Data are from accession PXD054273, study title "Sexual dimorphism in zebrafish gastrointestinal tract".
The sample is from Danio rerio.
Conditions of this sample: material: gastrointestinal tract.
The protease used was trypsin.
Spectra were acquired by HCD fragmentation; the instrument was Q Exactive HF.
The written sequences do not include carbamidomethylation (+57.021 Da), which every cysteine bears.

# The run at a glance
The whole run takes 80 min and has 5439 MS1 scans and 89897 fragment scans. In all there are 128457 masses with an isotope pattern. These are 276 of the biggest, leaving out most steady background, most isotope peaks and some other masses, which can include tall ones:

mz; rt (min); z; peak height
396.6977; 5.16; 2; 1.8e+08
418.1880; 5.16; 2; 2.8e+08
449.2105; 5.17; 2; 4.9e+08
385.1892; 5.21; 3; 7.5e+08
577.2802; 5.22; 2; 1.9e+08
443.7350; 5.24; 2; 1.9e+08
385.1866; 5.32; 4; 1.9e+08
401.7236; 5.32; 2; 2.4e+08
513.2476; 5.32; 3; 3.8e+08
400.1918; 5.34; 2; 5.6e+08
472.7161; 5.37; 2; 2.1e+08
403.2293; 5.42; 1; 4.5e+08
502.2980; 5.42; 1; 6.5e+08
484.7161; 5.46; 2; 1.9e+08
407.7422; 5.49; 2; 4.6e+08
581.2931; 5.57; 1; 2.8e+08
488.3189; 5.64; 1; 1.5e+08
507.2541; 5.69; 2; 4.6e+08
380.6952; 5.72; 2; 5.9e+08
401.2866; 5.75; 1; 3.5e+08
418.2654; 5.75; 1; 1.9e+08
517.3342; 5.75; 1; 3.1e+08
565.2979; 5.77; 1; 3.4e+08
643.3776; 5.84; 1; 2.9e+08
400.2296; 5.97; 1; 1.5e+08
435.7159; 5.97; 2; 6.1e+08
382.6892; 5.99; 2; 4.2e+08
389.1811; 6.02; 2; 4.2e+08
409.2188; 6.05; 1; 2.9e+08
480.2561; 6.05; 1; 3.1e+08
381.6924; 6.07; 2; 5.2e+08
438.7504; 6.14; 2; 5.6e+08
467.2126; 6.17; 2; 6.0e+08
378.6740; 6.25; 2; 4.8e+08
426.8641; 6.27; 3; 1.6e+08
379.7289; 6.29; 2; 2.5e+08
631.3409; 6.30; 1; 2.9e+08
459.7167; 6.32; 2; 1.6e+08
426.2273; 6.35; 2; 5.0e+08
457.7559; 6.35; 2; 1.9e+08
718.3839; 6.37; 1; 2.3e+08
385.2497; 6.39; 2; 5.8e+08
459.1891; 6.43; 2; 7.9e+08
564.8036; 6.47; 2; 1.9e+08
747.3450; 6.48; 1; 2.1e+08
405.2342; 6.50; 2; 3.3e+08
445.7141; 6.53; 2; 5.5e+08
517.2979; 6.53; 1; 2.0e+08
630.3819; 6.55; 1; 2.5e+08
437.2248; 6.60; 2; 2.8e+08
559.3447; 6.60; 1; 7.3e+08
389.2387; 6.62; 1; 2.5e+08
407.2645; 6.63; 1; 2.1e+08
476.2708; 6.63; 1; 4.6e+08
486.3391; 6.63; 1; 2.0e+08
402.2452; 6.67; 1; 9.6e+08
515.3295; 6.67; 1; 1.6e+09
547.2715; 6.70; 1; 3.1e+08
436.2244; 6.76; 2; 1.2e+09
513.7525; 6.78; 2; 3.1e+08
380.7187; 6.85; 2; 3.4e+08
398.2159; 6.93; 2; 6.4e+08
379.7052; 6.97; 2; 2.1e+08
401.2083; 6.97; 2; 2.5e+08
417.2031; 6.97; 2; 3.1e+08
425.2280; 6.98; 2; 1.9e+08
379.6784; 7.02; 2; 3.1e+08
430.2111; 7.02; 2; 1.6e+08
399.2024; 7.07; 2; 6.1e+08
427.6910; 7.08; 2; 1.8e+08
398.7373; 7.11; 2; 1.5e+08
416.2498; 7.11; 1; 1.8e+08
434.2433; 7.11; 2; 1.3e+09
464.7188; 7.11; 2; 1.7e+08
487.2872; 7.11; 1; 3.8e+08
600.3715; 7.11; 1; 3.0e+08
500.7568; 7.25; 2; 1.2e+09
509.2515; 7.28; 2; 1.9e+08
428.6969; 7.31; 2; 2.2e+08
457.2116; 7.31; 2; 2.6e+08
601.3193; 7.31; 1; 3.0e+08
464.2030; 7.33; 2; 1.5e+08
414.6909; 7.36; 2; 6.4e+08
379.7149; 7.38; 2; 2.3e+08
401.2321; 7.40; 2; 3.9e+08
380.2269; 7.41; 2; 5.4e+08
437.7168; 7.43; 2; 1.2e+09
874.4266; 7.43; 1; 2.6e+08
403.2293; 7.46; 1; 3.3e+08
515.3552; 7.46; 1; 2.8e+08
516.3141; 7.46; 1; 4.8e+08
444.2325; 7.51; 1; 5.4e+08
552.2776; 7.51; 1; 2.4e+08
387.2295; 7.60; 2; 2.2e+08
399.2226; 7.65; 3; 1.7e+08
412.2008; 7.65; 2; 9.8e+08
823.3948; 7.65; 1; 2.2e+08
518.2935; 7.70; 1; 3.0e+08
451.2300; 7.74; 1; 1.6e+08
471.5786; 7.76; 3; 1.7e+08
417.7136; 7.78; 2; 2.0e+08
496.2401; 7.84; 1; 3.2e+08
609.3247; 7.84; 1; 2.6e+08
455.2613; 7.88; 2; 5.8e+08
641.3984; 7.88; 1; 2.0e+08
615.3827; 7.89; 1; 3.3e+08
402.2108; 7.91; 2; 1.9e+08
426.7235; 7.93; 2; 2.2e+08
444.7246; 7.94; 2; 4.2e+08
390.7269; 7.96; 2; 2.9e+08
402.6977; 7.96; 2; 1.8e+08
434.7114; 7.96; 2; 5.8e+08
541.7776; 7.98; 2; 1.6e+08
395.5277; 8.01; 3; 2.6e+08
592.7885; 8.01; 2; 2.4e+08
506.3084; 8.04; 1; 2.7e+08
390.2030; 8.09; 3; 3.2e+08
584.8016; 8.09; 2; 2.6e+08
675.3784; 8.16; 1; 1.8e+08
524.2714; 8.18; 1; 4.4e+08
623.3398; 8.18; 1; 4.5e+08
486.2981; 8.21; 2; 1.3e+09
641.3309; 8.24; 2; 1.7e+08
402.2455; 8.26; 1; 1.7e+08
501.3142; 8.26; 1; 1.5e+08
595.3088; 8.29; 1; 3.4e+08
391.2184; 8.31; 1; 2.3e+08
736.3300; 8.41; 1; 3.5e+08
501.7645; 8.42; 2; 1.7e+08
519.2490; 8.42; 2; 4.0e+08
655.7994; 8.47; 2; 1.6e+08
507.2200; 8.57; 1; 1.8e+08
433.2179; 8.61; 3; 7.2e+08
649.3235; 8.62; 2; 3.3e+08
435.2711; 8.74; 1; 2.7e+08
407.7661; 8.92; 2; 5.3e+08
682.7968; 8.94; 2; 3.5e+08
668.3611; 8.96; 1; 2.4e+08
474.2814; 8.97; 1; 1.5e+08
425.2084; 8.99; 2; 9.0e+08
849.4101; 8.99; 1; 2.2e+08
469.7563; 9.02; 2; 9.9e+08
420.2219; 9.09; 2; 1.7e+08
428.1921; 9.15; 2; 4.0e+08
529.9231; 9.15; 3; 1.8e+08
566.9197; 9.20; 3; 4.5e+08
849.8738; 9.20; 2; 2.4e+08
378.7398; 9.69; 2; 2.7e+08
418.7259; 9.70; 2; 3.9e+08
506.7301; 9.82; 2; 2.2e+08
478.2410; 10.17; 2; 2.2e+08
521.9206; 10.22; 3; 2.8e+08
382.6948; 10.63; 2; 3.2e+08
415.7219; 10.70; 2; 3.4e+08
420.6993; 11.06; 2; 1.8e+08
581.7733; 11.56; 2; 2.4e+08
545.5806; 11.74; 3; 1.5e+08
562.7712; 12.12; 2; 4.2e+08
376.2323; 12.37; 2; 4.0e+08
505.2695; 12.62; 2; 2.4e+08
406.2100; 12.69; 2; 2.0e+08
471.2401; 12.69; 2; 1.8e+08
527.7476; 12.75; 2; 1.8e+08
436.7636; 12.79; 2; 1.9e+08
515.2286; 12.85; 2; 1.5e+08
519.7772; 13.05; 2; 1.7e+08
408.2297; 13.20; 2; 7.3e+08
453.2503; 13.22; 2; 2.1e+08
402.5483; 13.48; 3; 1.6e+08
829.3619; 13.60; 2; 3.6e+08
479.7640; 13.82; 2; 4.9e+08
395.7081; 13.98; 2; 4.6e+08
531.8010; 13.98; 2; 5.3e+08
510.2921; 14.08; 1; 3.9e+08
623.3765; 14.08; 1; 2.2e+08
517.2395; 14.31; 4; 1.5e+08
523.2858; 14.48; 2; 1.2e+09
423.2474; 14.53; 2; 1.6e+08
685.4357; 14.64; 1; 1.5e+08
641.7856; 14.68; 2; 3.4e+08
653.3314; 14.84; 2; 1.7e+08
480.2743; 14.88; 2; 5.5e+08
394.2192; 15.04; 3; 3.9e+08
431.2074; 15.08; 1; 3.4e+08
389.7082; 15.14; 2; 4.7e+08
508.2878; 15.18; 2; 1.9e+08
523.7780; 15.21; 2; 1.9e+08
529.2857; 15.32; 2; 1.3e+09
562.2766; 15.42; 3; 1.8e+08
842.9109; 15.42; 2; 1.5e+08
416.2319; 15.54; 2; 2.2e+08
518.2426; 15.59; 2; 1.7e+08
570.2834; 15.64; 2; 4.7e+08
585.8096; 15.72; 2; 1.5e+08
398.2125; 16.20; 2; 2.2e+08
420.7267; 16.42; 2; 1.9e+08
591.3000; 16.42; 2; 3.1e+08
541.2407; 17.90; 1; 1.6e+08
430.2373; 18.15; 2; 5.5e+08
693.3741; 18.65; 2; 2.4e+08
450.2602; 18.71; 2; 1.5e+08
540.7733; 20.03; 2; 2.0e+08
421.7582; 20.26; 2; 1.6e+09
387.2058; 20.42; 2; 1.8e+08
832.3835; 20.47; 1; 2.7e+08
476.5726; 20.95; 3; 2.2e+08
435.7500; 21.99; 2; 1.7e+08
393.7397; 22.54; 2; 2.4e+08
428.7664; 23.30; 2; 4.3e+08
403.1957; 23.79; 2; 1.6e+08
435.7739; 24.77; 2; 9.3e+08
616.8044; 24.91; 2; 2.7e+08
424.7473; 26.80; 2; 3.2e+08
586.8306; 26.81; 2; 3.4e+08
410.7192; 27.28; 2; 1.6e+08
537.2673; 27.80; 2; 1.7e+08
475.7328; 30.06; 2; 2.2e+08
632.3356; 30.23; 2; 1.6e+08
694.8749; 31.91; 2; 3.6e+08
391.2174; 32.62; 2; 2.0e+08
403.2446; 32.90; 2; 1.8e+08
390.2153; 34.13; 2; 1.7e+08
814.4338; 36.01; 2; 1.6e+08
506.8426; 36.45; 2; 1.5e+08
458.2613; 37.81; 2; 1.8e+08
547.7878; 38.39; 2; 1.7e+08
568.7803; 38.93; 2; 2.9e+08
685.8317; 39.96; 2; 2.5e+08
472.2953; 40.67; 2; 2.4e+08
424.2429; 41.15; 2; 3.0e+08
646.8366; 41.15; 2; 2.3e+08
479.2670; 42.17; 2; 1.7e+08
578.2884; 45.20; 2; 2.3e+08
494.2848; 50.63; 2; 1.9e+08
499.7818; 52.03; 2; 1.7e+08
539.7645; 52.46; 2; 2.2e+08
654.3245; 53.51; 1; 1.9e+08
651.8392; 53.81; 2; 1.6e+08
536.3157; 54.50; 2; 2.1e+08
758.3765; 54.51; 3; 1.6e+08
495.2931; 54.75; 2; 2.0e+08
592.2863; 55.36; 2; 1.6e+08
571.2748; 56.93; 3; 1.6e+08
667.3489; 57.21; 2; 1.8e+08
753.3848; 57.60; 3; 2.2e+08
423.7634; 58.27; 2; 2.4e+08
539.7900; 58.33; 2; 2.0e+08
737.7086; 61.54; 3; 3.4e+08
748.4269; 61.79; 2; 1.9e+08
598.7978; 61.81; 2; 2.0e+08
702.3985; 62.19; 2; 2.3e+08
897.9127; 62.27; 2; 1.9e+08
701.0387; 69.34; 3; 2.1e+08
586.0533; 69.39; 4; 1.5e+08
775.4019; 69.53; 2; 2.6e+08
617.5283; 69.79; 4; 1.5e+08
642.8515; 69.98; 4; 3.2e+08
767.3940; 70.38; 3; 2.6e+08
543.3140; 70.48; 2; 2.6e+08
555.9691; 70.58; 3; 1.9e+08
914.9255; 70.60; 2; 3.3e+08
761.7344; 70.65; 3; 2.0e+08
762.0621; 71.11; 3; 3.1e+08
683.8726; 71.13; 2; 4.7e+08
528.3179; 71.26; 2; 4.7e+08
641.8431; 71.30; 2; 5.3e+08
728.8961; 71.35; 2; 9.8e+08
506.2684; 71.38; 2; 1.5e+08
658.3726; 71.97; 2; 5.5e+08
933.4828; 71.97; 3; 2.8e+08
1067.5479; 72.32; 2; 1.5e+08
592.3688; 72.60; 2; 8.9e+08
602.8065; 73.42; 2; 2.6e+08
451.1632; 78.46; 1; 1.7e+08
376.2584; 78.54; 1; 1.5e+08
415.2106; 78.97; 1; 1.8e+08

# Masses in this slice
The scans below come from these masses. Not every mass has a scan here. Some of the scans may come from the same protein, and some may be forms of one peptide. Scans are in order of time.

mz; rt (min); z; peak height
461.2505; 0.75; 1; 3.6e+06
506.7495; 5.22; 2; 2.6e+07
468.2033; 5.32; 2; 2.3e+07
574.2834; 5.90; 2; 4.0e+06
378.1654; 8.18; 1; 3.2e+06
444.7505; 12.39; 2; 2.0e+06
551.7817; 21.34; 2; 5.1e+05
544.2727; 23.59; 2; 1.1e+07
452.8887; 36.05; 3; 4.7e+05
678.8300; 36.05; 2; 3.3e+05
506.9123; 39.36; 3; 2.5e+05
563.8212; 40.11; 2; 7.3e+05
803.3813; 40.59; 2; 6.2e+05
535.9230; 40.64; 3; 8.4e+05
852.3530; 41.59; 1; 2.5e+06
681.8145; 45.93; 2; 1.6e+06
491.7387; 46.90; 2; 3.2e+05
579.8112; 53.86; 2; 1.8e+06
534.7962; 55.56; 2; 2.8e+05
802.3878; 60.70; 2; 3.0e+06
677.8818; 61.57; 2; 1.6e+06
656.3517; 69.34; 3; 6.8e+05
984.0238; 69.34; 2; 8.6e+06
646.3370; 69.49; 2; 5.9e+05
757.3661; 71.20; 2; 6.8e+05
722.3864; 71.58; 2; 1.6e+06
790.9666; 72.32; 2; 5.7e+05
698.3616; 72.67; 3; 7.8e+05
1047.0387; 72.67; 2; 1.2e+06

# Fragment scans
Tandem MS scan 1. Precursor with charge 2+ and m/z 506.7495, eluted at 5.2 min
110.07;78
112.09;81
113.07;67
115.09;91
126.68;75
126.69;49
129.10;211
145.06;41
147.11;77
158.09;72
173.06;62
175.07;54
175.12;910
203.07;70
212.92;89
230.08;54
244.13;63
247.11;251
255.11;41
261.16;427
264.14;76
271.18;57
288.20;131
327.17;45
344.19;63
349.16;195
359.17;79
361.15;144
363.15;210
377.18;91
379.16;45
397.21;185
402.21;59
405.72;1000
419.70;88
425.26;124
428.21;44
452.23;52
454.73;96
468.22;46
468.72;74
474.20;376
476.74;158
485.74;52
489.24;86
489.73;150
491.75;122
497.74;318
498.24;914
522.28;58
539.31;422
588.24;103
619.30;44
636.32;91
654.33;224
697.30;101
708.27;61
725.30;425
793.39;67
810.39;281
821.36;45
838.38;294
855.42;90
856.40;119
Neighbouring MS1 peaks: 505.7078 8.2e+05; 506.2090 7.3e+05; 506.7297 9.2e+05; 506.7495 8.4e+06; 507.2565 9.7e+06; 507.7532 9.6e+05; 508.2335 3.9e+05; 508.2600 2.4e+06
ID: SDRDNHIR
Probability: 99%
Next best: none close
Fragment assignments:
175.12  y1
288.20  y2
425.26  y3
539.31  y4
654.33  y5
405.72  y6 2+
203.07  b2
359.17  b3
474.20  b4
588.24  b5
725.30  b6
363.15  b6 2+
838.38  b7
419.70  b7 2+
158.09  y1-NH3
271.18  y2-NH3
522.28  y4-NH3
636.32  y5-H2O
397.21  y6-NH3 2+
708.27  b6-NH3
821.36  b7-NH3
175.07  a2
697.30  a6
810.39  a7
497.74  p-H2O 2+
498.24  p-NH3 2+
230.08  DN internal
110.07  imm. H
112.09  imm. R-NH3

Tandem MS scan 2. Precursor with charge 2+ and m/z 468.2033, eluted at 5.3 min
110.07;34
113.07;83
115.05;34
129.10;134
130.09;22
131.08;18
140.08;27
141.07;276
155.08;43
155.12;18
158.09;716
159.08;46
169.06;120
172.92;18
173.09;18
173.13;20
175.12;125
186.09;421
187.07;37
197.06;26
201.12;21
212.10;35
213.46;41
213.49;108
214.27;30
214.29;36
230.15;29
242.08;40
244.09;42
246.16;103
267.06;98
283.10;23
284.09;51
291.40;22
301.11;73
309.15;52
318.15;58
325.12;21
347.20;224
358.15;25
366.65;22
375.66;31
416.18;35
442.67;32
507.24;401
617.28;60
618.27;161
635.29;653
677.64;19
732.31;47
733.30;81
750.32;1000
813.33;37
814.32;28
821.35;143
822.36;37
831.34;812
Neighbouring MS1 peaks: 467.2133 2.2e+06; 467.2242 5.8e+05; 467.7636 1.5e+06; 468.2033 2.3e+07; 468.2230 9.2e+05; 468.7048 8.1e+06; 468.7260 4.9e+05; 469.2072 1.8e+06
ID: NADQCTAR
Probability: 99%
Next best: none close
Fragment assignments:
175.12  y1
246.16  y2
347.20  y3
507.24  y4
635.29  y5
318.15  y5 2+
750.32  y6
375.66  y6 2+
186.09  b2
301.11  b3
617.28  y5-H2O
618.27  y5-NH3
309.15  y5-H2O 2+
732.31  y6-H2O
733.30  y6-NH3
366.65  y6-H2O 2+
169.06  b2-NH3
283.10  b3-H2O
284.09  b3-NH3
158.09  a2
155.08  TA-H2O internal
159.08  AD-CO internal
173.09  TA internal
187.07  AD internal
244.09  DQ internal

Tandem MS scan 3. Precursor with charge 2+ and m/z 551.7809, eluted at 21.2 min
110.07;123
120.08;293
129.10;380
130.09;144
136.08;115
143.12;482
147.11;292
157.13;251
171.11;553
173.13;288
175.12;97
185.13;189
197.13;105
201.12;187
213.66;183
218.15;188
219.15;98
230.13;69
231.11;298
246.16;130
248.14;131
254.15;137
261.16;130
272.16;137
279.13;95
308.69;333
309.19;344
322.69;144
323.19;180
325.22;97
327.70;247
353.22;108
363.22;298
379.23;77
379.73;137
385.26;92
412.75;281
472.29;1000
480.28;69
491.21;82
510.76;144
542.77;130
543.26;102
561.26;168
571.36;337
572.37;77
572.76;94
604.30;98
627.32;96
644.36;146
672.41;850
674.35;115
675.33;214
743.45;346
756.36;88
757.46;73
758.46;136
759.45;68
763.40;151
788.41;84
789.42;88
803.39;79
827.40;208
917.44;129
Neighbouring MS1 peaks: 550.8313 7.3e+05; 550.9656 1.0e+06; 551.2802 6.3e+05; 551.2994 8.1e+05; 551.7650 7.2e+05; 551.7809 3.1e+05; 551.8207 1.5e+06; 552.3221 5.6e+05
ID: ALNEIAEDAR selected as M+1
Probability: 90%
Next best: none close
Fragment assignments:
175.12  y1
246.16  y2
561.26  y5
674.35  y6
803.39  y7
917.44  y8
185.13  b2
543.26  y5-H2O
157.13  a2
542.77  p-NH3 2+

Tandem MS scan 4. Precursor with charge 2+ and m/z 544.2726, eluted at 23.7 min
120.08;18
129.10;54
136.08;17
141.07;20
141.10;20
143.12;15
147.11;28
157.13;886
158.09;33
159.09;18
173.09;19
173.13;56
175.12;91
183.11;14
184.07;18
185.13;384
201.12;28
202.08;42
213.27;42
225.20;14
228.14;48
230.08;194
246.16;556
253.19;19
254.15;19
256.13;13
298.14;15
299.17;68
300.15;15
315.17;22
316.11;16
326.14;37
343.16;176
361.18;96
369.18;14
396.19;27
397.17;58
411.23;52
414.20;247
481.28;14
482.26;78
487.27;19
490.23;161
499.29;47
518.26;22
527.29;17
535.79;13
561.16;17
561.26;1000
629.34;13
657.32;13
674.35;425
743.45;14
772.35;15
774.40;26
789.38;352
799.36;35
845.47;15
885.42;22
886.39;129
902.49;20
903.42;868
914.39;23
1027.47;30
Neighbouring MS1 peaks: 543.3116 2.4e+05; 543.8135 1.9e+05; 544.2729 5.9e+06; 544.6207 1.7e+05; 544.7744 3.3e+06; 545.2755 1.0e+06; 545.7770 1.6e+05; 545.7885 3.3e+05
ID: ALNDLAEDAR
Probability: 70%
Next best: ALNDIAEDAR (30%)
These differ only by I and L, which have the same mass.
Fragment assignments for the leading candidate:
175.12  y1
246.16  y2
361.18  y3
490.23  y4
561.26  y5
674.35  y6
789.38  y7
903.42  y8
185.13  b2
299.17  b3
414.20  b4
527.29  b5
158.09  y1-NH3
657.32  y6-NH3
772.35  y7-NH3
886.39  y8-NH3
396.19  b4-H2O
397.17  b4-NH3
157.13  a2
499.29  a5
202.08  ND-CO internal
228.14  LN internal
230.08  ND internal
300.15  DLA internal
316.11  AED internal
343.16  LND internal

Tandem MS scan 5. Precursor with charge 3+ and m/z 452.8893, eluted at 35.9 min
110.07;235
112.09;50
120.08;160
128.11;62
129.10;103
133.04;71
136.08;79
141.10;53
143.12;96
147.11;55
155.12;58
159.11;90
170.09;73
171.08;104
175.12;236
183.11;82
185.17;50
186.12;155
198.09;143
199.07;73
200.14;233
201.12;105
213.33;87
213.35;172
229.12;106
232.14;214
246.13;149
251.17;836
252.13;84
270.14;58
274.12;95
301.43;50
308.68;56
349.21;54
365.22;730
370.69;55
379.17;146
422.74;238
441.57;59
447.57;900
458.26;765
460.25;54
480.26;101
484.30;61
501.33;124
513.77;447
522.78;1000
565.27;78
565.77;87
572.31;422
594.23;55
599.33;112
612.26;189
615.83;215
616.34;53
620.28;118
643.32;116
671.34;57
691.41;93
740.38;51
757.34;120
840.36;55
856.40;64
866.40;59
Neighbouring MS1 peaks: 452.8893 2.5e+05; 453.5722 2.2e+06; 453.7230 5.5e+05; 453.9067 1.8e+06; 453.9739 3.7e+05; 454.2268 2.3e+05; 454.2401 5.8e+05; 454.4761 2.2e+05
ID: NICIVHCLDGR
Probability: 90%
Next best: none close
Fragment assignments:
175.12  y1
232.14  y2
460.25  y4
620.28  y5
757.34  y6
379.17  y6 2+
856.40  y7
565.27  y9 2+
200.14  a2
110.07  imm. H
112.09  imm. R-NH3
133.04  imm. C(cam)
565.77  y9 2+ isotope

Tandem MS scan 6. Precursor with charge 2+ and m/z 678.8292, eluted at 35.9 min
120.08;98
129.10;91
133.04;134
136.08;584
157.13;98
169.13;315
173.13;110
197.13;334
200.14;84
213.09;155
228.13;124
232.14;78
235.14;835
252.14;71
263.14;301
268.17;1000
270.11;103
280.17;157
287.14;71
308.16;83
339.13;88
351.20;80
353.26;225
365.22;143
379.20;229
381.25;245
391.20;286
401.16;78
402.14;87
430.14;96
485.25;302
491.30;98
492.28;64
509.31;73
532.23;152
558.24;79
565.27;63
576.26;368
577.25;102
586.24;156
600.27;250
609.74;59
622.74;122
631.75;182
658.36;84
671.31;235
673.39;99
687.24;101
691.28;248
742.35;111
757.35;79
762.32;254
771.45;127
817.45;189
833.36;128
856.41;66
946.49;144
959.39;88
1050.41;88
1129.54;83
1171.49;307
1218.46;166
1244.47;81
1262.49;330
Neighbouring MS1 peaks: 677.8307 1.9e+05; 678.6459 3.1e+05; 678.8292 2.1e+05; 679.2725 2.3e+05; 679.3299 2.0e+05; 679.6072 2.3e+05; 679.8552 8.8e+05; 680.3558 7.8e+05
Same neutral mass as scan 5, in a different charge state and at about the same time. The peaks in common include scan 5's y2, y6, y7 and y9 2+.
ID: NICIVHCLDGR
Probability: 90%
Next best: none close
Fragment assignments:
232.14  y2
757.35  y6
856.41  y7
485.25  y8 2+
1129.54  y9
565.27  y9 2+
228.13  b2
200.14  a2
133.04  imm. C(cam)

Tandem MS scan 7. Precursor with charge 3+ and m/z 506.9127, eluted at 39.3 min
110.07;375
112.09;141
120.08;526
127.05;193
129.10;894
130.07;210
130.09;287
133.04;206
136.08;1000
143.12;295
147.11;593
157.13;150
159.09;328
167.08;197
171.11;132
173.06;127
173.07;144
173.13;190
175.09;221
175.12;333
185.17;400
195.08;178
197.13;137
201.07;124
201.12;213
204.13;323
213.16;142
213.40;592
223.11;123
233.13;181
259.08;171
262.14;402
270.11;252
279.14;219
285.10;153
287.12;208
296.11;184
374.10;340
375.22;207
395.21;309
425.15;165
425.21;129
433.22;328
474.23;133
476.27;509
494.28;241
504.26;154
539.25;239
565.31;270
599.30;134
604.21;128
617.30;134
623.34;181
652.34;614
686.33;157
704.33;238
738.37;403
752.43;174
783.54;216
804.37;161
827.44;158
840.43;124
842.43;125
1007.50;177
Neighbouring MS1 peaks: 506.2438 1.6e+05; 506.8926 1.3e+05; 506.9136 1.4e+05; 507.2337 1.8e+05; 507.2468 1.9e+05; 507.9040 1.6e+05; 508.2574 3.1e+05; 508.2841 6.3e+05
ID: RFEPSSYINYDK
Probability: 99%
Next best: none close
Fragment assignments:
147.11  y1
262.14  y2
425.21  y3
539.25  y4
652.34  y5
433.22  b3
617.30  b5
704.33  b6
129.10  y1-H2O
130.09  y1-NH3
599.30  b5-H2O
686.33  b6-H2O
112.09  imm. R-NH3
120.08  imm. F
136.08  imm. Y

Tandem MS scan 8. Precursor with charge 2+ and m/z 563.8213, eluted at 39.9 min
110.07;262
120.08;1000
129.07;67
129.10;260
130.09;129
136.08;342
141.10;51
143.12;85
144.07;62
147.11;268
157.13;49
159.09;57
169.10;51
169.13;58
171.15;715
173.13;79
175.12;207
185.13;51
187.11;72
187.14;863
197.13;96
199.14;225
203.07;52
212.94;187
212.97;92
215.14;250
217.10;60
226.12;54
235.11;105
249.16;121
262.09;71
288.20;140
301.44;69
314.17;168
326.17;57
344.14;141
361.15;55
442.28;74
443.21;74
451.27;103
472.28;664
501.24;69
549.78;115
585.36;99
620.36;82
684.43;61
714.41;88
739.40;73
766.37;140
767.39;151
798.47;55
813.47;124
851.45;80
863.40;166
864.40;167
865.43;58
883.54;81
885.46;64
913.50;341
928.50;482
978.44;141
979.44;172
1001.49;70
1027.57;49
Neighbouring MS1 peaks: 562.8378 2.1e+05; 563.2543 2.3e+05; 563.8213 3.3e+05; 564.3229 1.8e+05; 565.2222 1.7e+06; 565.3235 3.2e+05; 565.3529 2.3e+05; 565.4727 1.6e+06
ID: VVDVEIPVEK
Probability: 99%
Next best: none close
Fragment assignments:
147.11  y1
472.28  y4
585.36  y5
714.41  y6
813.47  y7
928.50  y8
1027.57  y9
199.14  b2
314.17  b3
129.10  y1-H2O
130.09  y1-NH3
171.15  a2
326.17  PVE internal
344.14  DVE internal
443.21  VDVE internal

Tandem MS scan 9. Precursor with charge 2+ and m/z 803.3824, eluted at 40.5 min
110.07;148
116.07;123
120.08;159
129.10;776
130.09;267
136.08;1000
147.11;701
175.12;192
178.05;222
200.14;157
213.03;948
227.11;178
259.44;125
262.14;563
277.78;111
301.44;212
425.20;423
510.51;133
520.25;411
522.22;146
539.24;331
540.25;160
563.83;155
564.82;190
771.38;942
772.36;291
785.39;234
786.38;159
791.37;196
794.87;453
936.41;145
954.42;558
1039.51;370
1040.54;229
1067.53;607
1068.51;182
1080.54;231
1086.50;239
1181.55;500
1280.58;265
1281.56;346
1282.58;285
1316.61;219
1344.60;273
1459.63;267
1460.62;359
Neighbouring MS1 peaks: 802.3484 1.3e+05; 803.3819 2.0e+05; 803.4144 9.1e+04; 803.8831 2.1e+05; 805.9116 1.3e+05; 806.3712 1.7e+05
Relative to scan 7, this peptide measures about 87.03 Da heavier. The peaks in common include scan 7's y1, y2, y3 and y4. Shifted by that mass: that scan's b3 to 520.25 (b4 here), b6 to 791.37 (b7 here).
ID: SRFEPSSYINYDK
Probability: 99%
Next best: none close
Fragment assignments:
147.11  y1
262.14  y2
425.20  y3
539.24  y4
1086.50  y9
520.25  b4
791.37  b7
954.42  b8
1067.53  b9
1181.55  b10
1344.60  b11
1459.63  b12
129.10  y1-H2O
130.09  y1-NH3
522.22  y4-NH3
1068.51  y9-H2O
227.11  b2-NH3
936.41  b8-H2O
794.87  p-NH3 2+
120.08  imm. F
136.08  imm. Y
1460.62  b12 isotope

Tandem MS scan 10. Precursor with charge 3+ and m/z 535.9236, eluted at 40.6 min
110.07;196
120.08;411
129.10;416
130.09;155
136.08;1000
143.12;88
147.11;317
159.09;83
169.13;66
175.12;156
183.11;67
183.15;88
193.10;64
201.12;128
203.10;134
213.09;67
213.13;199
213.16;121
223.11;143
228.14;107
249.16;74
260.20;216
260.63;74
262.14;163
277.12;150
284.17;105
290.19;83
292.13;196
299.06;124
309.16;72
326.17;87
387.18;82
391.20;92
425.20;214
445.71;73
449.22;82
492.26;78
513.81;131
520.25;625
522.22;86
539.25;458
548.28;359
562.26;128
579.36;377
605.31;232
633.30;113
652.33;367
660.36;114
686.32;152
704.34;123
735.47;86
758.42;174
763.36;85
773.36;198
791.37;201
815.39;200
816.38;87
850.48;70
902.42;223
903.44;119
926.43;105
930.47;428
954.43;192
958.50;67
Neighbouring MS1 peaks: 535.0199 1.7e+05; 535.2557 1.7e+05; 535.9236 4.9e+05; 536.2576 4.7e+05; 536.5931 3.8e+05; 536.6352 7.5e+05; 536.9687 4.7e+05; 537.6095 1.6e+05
The same neutral mass as scan 9, at another charge and at about the same time. Recurring here: scan 9's b4, b7, b8, y1, y2, y3 and y4.
ID: SRFEPSSYINYDK
Probability: 99%
Next best: none close
Fragment assignments:
147.11  y1
262.14  y2
425.20  y3
539.25  y4
652.33  y5
815.39  y6
902.42  y7
391.20  b3
520.25  b4
260.63  b4 2+
309.16  b5 2+
704.34  b6
791.37  b7
954.43  b8
129.10  y1-H2O
130.09  y1-NH3
522.22  y4-NH3
686.32  b6-H2O
773.36  b7-H2O
387.18  b7-H2O 2+
492.26  a4
926.43  a8
228.14  IN internal
277.12  FE internal
120.08  imm. F
136.08  imm. Y

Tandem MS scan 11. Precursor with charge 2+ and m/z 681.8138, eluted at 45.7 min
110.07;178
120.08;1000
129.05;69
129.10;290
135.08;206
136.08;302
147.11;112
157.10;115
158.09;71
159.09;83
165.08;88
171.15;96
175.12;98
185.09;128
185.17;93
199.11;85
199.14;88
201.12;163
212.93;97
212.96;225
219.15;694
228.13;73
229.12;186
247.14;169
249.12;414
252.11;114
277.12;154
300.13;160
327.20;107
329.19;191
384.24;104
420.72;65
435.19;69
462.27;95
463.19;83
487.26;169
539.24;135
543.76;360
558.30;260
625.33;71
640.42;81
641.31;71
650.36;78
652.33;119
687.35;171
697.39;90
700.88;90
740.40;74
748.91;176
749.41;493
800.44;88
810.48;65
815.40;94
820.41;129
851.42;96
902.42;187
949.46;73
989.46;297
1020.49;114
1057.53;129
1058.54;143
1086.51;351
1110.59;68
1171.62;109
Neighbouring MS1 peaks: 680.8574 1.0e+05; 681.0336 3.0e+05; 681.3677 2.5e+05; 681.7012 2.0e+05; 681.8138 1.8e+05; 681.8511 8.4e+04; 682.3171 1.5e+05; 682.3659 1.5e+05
Against scan 7, this peptide measures about 156.10 Da lighter. The peaks in common include scan 7's y1, y4 and y5. Shifted by that mass: that scan's b3 to 277.12 (b2 here).
ID: FEPSSYINYDK
Probability: 99%
Next best: none close
Fragment assignments:
147.11  y1
539.24  y4
652.33  y5
815.40  y6
902.42  y7
989.46  y8
1086.51  y9
543.76  y9 2+
277.12  b2
129.10  y1-H2O
249.12  a2
120.08  imm. F
136.08  imm. Y

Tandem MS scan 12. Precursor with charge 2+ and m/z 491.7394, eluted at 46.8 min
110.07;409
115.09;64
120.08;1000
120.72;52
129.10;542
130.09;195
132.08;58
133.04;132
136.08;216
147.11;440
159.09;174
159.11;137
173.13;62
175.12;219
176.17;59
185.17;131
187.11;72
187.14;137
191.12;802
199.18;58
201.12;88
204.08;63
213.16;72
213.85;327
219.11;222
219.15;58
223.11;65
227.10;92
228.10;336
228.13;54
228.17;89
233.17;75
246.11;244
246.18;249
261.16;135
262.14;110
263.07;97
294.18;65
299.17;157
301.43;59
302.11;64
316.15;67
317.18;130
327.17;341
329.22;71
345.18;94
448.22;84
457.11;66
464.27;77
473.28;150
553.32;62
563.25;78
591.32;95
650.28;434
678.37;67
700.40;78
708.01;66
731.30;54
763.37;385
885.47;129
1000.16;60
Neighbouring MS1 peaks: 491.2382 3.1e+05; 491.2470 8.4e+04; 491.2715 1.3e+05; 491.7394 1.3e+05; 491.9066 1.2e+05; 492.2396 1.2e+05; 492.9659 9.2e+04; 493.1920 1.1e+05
ID: AFISDWDK selected as M+1
Probability: 99%
Next best: none close
Fragment assignments:
147.11  y1
262.14  y2
448.22  y3
563.25  y4
650.28  y5
763.37  y6
219.11  b2
129.10  y1-H2O
130.09  y1-NH3
191.12  a2
316.15  ISD internal
120.08  imm. F
159.09  imm. W

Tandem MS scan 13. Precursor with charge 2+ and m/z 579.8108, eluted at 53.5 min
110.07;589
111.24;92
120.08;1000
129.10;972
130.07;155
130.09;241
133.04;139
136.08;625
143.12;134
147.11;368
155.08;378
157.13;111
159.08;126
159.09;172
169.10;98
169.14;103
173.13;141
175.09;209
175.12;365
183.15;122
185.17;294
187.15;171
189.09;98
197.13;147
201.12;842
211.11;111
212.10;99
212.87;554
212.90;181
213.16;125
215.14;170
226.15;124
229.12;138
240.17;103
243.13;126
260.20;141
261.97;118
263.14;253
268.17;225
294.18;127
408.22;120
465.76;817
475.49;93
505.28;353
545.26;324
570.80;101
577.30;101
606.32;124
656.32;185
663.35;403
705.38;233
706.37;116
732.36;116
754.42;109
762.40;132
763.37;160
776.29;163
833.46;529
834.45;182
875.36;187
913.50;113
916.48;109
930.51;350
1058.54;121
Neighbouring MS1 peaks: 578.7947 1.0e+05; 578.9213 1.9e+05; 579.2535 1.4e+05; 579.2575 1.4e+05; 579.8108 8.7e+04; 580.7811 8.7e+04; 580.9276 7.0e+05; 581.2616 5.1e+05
ID: DLPGIGTPNFK
Probability: 99%
Next best: none close
Fragment assignments:
147.11  y1
294.18  y2
408.22  y3
505.28  y4
606.32  y5
663.35  y6
833.46  y8
930.51  y9
465.76  y9 2+
229.12  b2
129.10  y1-H2O
130.09  y1-NH3
211.11  b2-H2O
201.12  a2
570.80  p-H2O 2+
268.17  LPG internal
120.08  imm. F

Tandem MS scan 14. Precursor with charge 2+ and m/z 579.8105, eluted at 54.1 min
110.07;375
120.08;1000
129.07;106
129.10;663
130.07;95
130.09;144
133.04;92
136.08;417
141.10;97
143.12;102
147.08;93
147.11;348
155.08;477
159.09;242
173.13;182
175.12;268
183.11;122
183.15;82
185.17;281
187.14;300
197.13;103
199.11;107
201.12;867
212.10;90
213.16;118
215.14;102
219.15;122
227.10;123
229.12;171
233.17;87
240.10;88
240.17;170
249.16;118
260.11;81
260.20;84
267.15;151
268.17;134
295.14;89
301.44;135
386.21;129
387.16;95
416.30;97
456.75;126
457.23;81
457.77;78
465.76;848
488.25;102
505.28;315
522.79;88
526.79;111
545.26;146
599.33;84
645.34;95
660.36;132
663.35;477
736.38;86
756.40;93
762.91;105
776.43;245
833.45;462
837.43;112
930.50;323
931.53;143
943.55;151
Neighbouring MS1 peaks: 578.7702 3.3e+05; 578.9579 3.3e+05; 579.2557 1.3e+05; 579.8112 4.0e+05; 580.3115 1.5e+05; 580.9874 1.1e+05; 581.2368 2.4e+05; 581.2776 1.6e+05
Same precursor as scan 13. Recurring here: that scan's b2, y1, y4, y6, y8, y9 and y9 2+.
ID: DLPGIGTPNFK
Probability: 99%
Next best: none close
Fragment assignments:
147.11  y1
505.28  y4
663.35  y6
776.43  y7
833.45  y8
930.50  y9
465.76  y9 2+
229.12  b2
129.10  y1-H2O
130.09  y1-NH3
488.25  y4-NH3
645.34  y6-H2O
456.75  y9-H2O 2+
201.12  a2
155.08  PG internal
199.11  TP internal
212.10  PN internal
268.17  LPG internal
120.08  imm. F

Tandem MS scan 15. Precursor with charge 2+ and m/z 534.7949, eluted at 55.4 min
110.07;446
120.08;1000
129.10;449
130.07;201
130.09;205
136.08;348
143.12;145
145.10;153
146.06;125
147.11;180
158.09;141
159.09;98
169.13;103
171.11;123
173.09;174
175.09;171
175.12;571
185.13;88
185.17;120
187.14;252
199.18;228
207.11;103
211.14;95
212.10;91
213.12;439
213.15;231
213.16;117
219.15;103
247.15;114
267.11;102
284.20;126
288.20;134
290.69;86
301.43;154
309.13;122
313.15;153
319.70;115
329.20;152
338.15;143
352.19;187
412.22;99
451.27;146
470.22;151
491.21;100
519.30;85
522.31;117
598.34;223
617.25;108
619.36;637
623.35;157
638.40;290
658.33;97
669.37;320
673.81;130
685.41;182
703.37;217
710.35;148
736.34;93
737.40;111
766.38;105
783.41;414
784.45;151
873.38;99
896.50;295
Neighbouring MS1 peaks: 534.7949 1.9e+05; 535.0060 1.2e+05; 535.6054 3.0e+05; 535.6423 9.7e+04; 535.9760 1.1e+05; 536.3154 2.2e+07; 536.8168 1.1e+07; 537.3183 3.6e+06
ID: ATLNAFLYR
Probability: 95%
Next best: none close
Fragment assignments:
175.12  y1
451.27  y3
598.34  y4
669.37  y5
783.41  y6
896.50  y7
173.09  b2
158.09  y1-NH3
145.10  a2
120.08  imm. F
136.08  imm. Y

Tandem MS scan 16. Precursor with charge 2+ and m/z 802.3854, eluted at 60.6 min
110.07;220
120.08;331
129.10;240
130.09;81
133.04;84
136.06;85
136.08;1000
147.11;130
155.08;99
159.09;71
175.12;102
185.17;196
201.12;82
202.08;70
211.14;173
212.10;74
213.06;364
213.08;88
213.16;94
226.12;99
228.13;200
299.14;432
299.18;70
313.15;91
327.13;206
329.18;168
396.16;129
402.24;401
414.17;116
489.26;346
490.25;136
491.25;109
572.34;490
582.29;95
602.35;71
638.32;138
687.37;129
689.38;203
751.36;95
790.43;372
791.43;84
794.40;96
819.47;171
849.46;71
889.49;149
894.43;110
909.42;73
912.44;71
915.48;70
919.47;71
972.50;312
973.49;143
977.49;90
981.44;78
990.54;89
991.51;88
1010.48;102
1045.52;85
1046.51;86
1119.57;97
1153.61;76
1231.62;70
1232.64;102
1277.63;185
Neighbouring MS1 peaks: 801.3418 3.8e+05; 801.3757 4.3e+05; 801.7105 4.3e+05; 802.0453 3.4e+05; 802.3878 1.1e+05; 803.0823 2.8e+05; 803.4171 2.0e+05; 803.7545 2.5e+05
ID: YYSAFGLDDPSLQK
Probability: 99%
Next best: none close
Fragment assignments:
147.11  y1
572.34  y5
687.37  y6
915.48  y8
972.50  y9
1119.57  y10
1277.63  y12
327.13  b2
414.17  b3
129.10  y1-H2O
130.09  y1-NH3
396.16  b3-H2O
299.14  a2
329.18  SLQ internal
120.08  imm. F
136.08  imm. Y

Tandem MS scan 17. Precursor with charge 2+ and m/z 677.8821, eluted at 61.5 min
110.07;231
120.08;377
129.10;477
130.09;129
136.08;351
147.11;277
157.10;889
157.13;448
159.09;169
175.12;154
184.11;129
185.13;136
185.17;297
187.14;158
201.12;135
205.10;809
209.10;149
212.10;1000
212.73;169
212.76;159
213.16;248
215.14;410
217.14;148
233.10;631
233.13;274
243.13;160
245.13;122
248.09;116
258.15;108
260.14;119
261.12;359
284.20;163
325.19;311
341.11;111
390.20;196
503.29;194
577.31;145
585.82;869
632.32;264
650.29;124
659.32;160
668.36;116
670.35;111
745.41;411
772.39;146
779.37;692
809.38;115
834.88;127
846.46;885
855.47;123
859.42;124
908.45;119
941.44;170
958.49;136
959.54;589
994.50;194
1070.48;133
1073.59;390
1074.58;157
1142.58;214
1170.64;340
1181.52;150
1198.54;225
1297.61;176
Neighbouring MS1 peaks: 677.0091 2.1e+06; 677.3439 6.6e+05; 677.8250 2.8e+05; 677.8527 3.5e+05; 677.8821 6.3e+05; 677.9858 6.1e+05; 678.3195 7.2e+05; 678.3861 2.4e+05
ID: ALPNITLEINEK
Probability: 99%
Next best: none close
Fragment assignments:
147.11  y1
390.20  y3
503.29  y4
632.32  y5
745.41  y6
846.46  y7
959.54  y8
1073.59  y9
1170.64  y10
585.82  y10 2+
185.13  b2
129.10  y1-H2O
130.09  y1-NH3
258.15  y2-H2O
577.31  y10-NH3 2+
157.13  a2
325.19  LPN internal

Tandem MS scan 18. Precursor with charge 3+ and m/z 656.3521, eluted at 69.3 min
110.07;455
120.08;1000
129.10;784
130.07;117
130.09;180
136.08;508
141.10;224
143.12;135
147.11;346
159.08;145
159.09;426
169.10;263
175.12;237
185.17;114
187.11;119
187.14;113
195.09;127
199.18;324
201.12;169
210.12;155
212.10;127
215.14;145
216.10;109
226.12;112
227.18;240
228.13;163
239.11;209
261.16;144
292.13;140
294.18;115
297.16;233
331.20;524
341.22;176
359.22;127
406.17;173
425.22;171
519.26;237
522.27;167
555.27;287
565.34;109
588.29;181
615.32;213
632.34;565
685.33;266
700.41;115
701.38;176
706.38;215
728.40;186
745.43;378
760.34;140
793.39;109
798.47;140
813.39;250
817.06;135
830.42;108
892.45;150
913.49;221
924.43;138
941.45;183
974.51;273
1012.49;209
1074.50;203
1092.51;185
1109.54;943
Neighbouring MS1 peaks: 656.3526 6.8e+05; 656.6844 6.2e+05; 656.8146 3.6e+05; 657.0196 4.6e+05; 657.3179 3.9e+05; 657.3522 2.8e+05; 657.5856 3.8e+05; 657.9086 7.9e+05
ID: ILYQNIIPAQQYNFNK
Probability: 99%
Next best: none close
Fragment assignments:
147.11  y1
261.16  y2
522.27  y4
685.33  y5
813.39  y6
941.45  y7
1012.49  y8
1109.54  y9
555.27  y9 2+
227.18  b2
632.34  b5
745.43  b6
129.10  y1-H2O
130.09  y1-NH3
924.43  y7-NH3
1092.51  y9-NH3
615.32  b5-NH3
728.40  b6-NH3
199.18  a2
141.10  PA-CO internal
169.10  PA internal
228.13  NI internal
292.13  YQ internal
297.16  PAQ internal
341.22  NII internal
406.17  YQN internal
425.22  PAQQ internal
519.26  LYQN internal
120.08  imm. F
136.08  imm. Y

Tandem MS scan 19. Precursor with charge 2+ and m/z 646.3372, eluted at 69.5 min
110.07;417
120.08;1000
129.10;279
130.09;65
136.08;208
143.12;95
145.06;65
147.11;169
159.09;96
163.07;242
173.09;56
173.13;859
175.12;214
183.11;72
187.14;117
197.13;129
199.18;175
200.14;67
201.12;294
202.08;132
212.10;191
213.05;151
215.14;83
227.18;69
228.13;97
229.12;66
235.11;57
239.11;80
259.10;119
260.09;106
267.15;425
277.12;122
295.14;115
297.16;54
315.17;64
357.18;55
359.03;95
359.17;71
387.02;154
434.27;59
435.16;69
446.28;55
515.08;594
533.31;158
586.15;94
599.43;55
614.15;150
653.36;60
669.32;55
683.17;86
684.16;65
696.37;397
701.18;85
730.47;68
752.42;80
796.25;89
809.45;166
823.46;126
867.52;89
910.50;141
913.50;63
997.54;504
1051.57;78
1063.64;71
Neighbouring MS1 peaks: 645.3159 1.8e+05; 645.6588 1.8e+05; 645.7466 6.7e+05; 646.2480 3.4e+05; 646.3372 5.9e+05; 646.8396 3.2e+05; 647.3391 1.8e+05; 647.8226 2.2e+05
ID: FFSTLYSSLAR
Probability: 99%
Next best: none close
Fragment assignments:
175.12  y1
446.28  y4
533.31  y5
696.37  y6
809.45  y7
910.50  y8
997.54  y9
295.14  b2
120.08  imm. F
136.08  imm. Y

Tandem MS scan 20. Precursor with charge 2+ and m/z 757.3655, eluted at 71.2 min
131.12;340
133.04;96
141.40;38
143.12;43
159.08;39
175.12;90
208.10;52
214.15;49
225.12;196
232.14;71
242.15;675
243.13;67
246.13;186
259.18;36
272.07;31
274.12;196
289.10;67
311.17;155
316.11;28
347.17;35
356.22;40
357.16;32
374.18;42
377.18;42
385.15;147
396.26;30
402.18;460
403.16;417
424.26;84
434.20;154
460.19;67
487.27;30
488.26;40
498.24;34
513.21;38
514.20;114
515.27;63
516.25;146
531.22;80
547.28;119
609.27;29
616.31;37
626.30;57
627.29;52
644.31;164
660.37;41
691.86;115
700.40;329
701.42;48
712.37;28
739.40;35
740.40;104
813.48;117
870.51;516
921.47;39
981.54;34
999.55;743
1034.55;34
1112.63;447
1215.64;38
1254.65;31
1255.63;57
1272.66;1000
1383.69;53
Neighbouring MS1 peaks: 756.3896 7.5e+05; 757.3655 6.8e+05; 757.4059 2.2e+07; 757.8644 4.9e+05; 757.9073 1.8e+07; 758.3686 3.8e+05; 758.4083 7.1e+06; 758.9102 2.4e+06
ID: no confident match

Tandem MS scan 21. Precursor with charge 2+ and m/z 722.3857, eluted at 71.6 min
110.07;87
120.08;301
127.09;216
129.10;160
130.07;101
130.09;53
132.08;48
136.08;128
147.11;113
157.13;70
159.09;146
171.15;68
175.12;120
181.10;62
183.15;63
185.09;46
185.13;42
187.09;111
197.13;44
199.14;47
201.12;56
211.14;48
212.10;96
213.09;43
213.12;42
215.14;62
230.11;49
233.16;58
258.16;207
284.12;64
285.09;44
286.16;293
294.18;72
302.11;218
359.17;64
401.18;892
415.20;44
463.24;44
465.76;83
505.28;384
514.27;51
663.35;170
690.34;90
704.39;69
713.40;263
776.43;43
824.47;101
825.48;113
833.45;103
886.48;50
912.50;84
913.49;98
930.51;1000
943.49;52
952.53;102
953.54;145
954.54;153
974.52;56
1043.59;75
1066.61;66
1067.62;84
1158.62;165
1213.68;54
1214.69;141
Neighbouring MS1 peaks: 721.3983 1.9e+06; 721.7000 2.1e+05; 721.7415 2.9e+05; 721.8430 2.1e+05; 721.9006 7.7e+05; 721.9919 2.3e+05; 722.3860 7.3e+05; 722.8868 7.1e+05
Relative to scan 13, this peptide measures about 285.15 Da heavier. The peaks in common include that scan's y1, y2, y4, y6, y8, y9 and y9 2+. Shifted by that mass: that scan's b2 to 514.27 (b4 here).
ID: VWDLPGIGTPNFK
Probability: 99%
Next best: none close
Fragment assignments:
147.11  y1
294.18  y2
505.28  y4
663.35  y6
776.43  y7
833.45  y8
930.51  y9
465.76  y9 2+
1043.59  y10
1158.62  y11
286.16  b2
401.18  b3
514.27  b4
129.10  y1-H2O
130.09  y1-NH3
912.50  y9-H2O
913.49  y9-NH3
258.16  a2
183.15  LP-CO internal
211.14  LP internal
212.10  PN internal
302.11  WD internal
359.17  PNF internal
415.20  WDL internal
120.08  imm. F
159.09  imm. W

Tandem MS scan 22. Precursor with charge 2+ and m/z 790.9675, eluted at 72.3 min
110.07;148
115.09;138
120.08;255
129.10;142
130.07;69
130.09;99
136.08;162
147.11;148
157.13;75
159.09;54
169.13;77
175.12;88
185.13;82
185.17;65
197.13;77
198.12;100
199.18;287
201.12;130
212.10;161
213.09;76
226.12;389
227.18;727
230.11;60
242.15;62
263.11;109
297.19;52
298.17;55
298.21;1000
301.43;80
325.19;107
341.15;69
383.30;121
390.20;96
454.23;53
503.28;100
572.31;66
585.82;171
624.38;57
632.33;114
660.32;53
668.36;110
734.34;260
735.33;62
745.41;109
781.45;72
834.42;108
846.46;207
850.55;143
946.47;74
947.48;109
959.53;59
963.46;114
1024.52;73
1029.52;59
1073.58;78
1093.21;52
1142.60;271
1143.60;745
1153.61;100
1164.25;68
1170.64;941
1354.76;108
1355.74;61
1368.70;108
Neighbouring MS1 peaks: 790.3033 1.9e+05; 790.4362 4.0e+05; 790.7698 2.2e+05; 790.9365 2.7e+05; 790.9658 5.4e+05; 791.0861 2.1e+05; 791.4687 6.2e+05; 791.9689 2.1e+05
Compared with scan 17, the neutral mass is about 226.17 Da heavier. Shared peaks include that scan's y4, y5, y6, y7, y8, y9, y10 and y10 2+.
ID: LLALPNITLEINEK
Probability: 99%
Next best: none close
Fragment assignments:
147.11  y1
390.20  y3
503.28  y4
632.33  y5
745.41  y6
846.46  y7
959.53  y8
1073.58  y9
1170.64  y10
585.82  y10 2+
1354.76  y12
227.18  b2
298.21  b3
129.10  y1-H2O
130.09  y1-NH3
1153.61  y10-NH3
199.18  a2
157.13  LA-CO internal
185.13  LA internal
212.10  PN internal
325.19  LPN internal
668.36  PNITLE internal

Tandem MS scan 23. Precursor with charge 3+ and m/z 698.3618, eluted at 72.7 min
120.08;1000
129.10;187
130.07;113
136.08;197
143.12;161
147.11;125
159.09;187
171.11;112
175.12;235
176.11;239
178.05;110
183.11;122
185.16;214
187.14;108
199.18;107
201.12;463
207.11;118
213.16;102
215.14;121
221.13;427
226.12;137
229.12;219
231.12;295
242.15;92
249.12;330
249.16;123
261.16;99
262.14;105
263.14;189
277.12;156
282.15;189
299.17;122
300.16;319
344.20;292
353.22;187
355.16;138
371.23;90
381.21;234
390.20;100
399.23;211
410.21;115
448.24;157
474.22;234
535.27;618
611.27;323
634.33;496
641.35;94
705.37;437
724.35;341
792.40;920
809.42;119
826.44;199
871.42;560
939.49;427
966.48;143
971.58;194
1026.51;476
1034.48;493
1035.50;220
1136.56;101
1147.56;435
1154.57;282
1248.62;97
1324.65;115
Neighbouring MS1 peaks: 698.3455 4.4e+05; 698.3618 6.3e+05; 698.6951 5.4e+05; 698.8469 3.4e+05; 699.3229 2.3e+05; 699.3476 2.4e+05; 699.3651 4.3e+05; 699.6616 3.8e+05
ID: EVAVIEQGLQSFSAVSCIR
Probability: 99%
Next best: none close
Fragment assignments:
175.12  y1
448.24  y3
535.27  y4
634.33  y5
705.37  y6
792.40  y7
939.49  y8
1026.51  y9
1154.57  y10
229.12  b2
300.16  b3
399.23  b4
641.35  b6
826.44  b8
1136.56  y10-H2O
282.15  b3-H2O
381.21  b4-H2O
201.12  a2
143.12  VA-CO internal
171.11  VA internal
185.16  VI-CO internal
213.16  VI internal
242.15  LQ internal
299.17  QGL internal
120.08  imm. F
Probable second peptide in the scan: FTLYFLGYEDK/2 at m/z 698.35, with y1 147.11, b2 249.12, y2 262.14, y5 611.27, y6 724.35, y7 871.42, y8 1034.48, y9 1147.56, y10 1248.62

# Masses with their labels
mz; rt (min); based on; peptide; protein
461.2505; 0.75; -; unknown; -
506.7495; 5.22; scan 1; SDRDNHIR; npsn
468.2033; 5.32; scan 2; NADQCTAR; npsn
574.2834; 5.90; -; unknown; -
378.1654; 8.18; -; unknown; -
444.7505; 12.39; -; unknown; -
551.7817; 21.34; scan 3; ALNEIAEDAR selected as M+1; irgf1
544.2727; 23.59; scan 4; ALNDLAEDAR (I or L uncertain); a variant or close relative of irgf1
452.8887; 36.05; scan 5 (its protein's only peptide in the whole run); NICIVHCLDGR; gak (rests on one peptide)
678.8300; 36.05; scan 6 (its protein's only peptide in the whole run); NICIVHCLDGR; gak (rests on one peptide)
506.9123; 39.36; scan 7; RFEPSSYINYDK; aco2
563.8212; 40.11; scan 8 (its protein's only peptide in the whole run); VVDVEIPVEK; tmppe (rests on one peptide)
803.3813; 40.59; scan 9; SRFEPSSYINYDK; aco2
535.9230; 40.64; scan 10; SRFEPSSYINYDK; aco2
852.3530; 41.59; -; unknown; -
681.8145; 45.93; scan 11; FEPSSYINYDK; aco2
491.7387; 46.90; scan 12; AFISDWDK selected as M+1; atad3
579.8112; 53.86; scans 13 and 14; DLPGIGTPNFK; irgf1
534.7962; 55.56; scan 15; ATLNAFLYR; atad3
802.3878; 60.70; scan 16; YYSAFGLDDPSLQK; irgf1
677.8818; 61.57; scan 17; ALPNITLEINEK; irgf1
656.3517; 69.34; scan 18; ILYQNIIPAQQYNFNK; npsn
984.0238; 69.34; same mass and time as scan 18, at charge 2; ILYQNIIPAQQYNFNK; npsn
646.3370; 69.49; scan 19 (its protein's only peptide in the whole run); FFSTLYSSLAR; bud23 (rests on one peptide)
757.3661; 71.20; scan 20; unknown; -
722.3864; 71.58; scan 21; VWDLPGIGTPNFK; irgf1
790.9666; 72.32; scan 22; LLALPNITLEINEK; a variant or close relative of irgf1
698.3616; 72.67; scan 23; EVAVIEQGLQSFSAVSCIR; npsn
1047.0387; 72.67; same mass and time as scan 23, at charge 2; EVAVIEQGLQSFSAVSCIR; npsn

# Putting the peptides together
- Scans 1, 2, 18 and 23: 4 peptides of Metalloendopeptidase (npsn, F1REP3). These scans cover residues 77-84, 110-128 and 190-213 of its 280 residues.
- Scans 3, 4, 13, 14, 16, 17, 21 and 22: 7 peptides of Irgf1 protein (irgf1, A9JRC3) or of its close relatives.
- Scans 7, 9, 10 and 11: 3 peptides of Aconitate hydratase, mitochondrial (aco2, Q6PEI6). These scans cover residues 37-49 of its 782 residues.
- Scans 12 and 15: 2 peptides of ATPase family AAA domain containing 3 (atad3, Q6NZU8). These scans cover residues 233-240 and 425-433 of its 621 residues.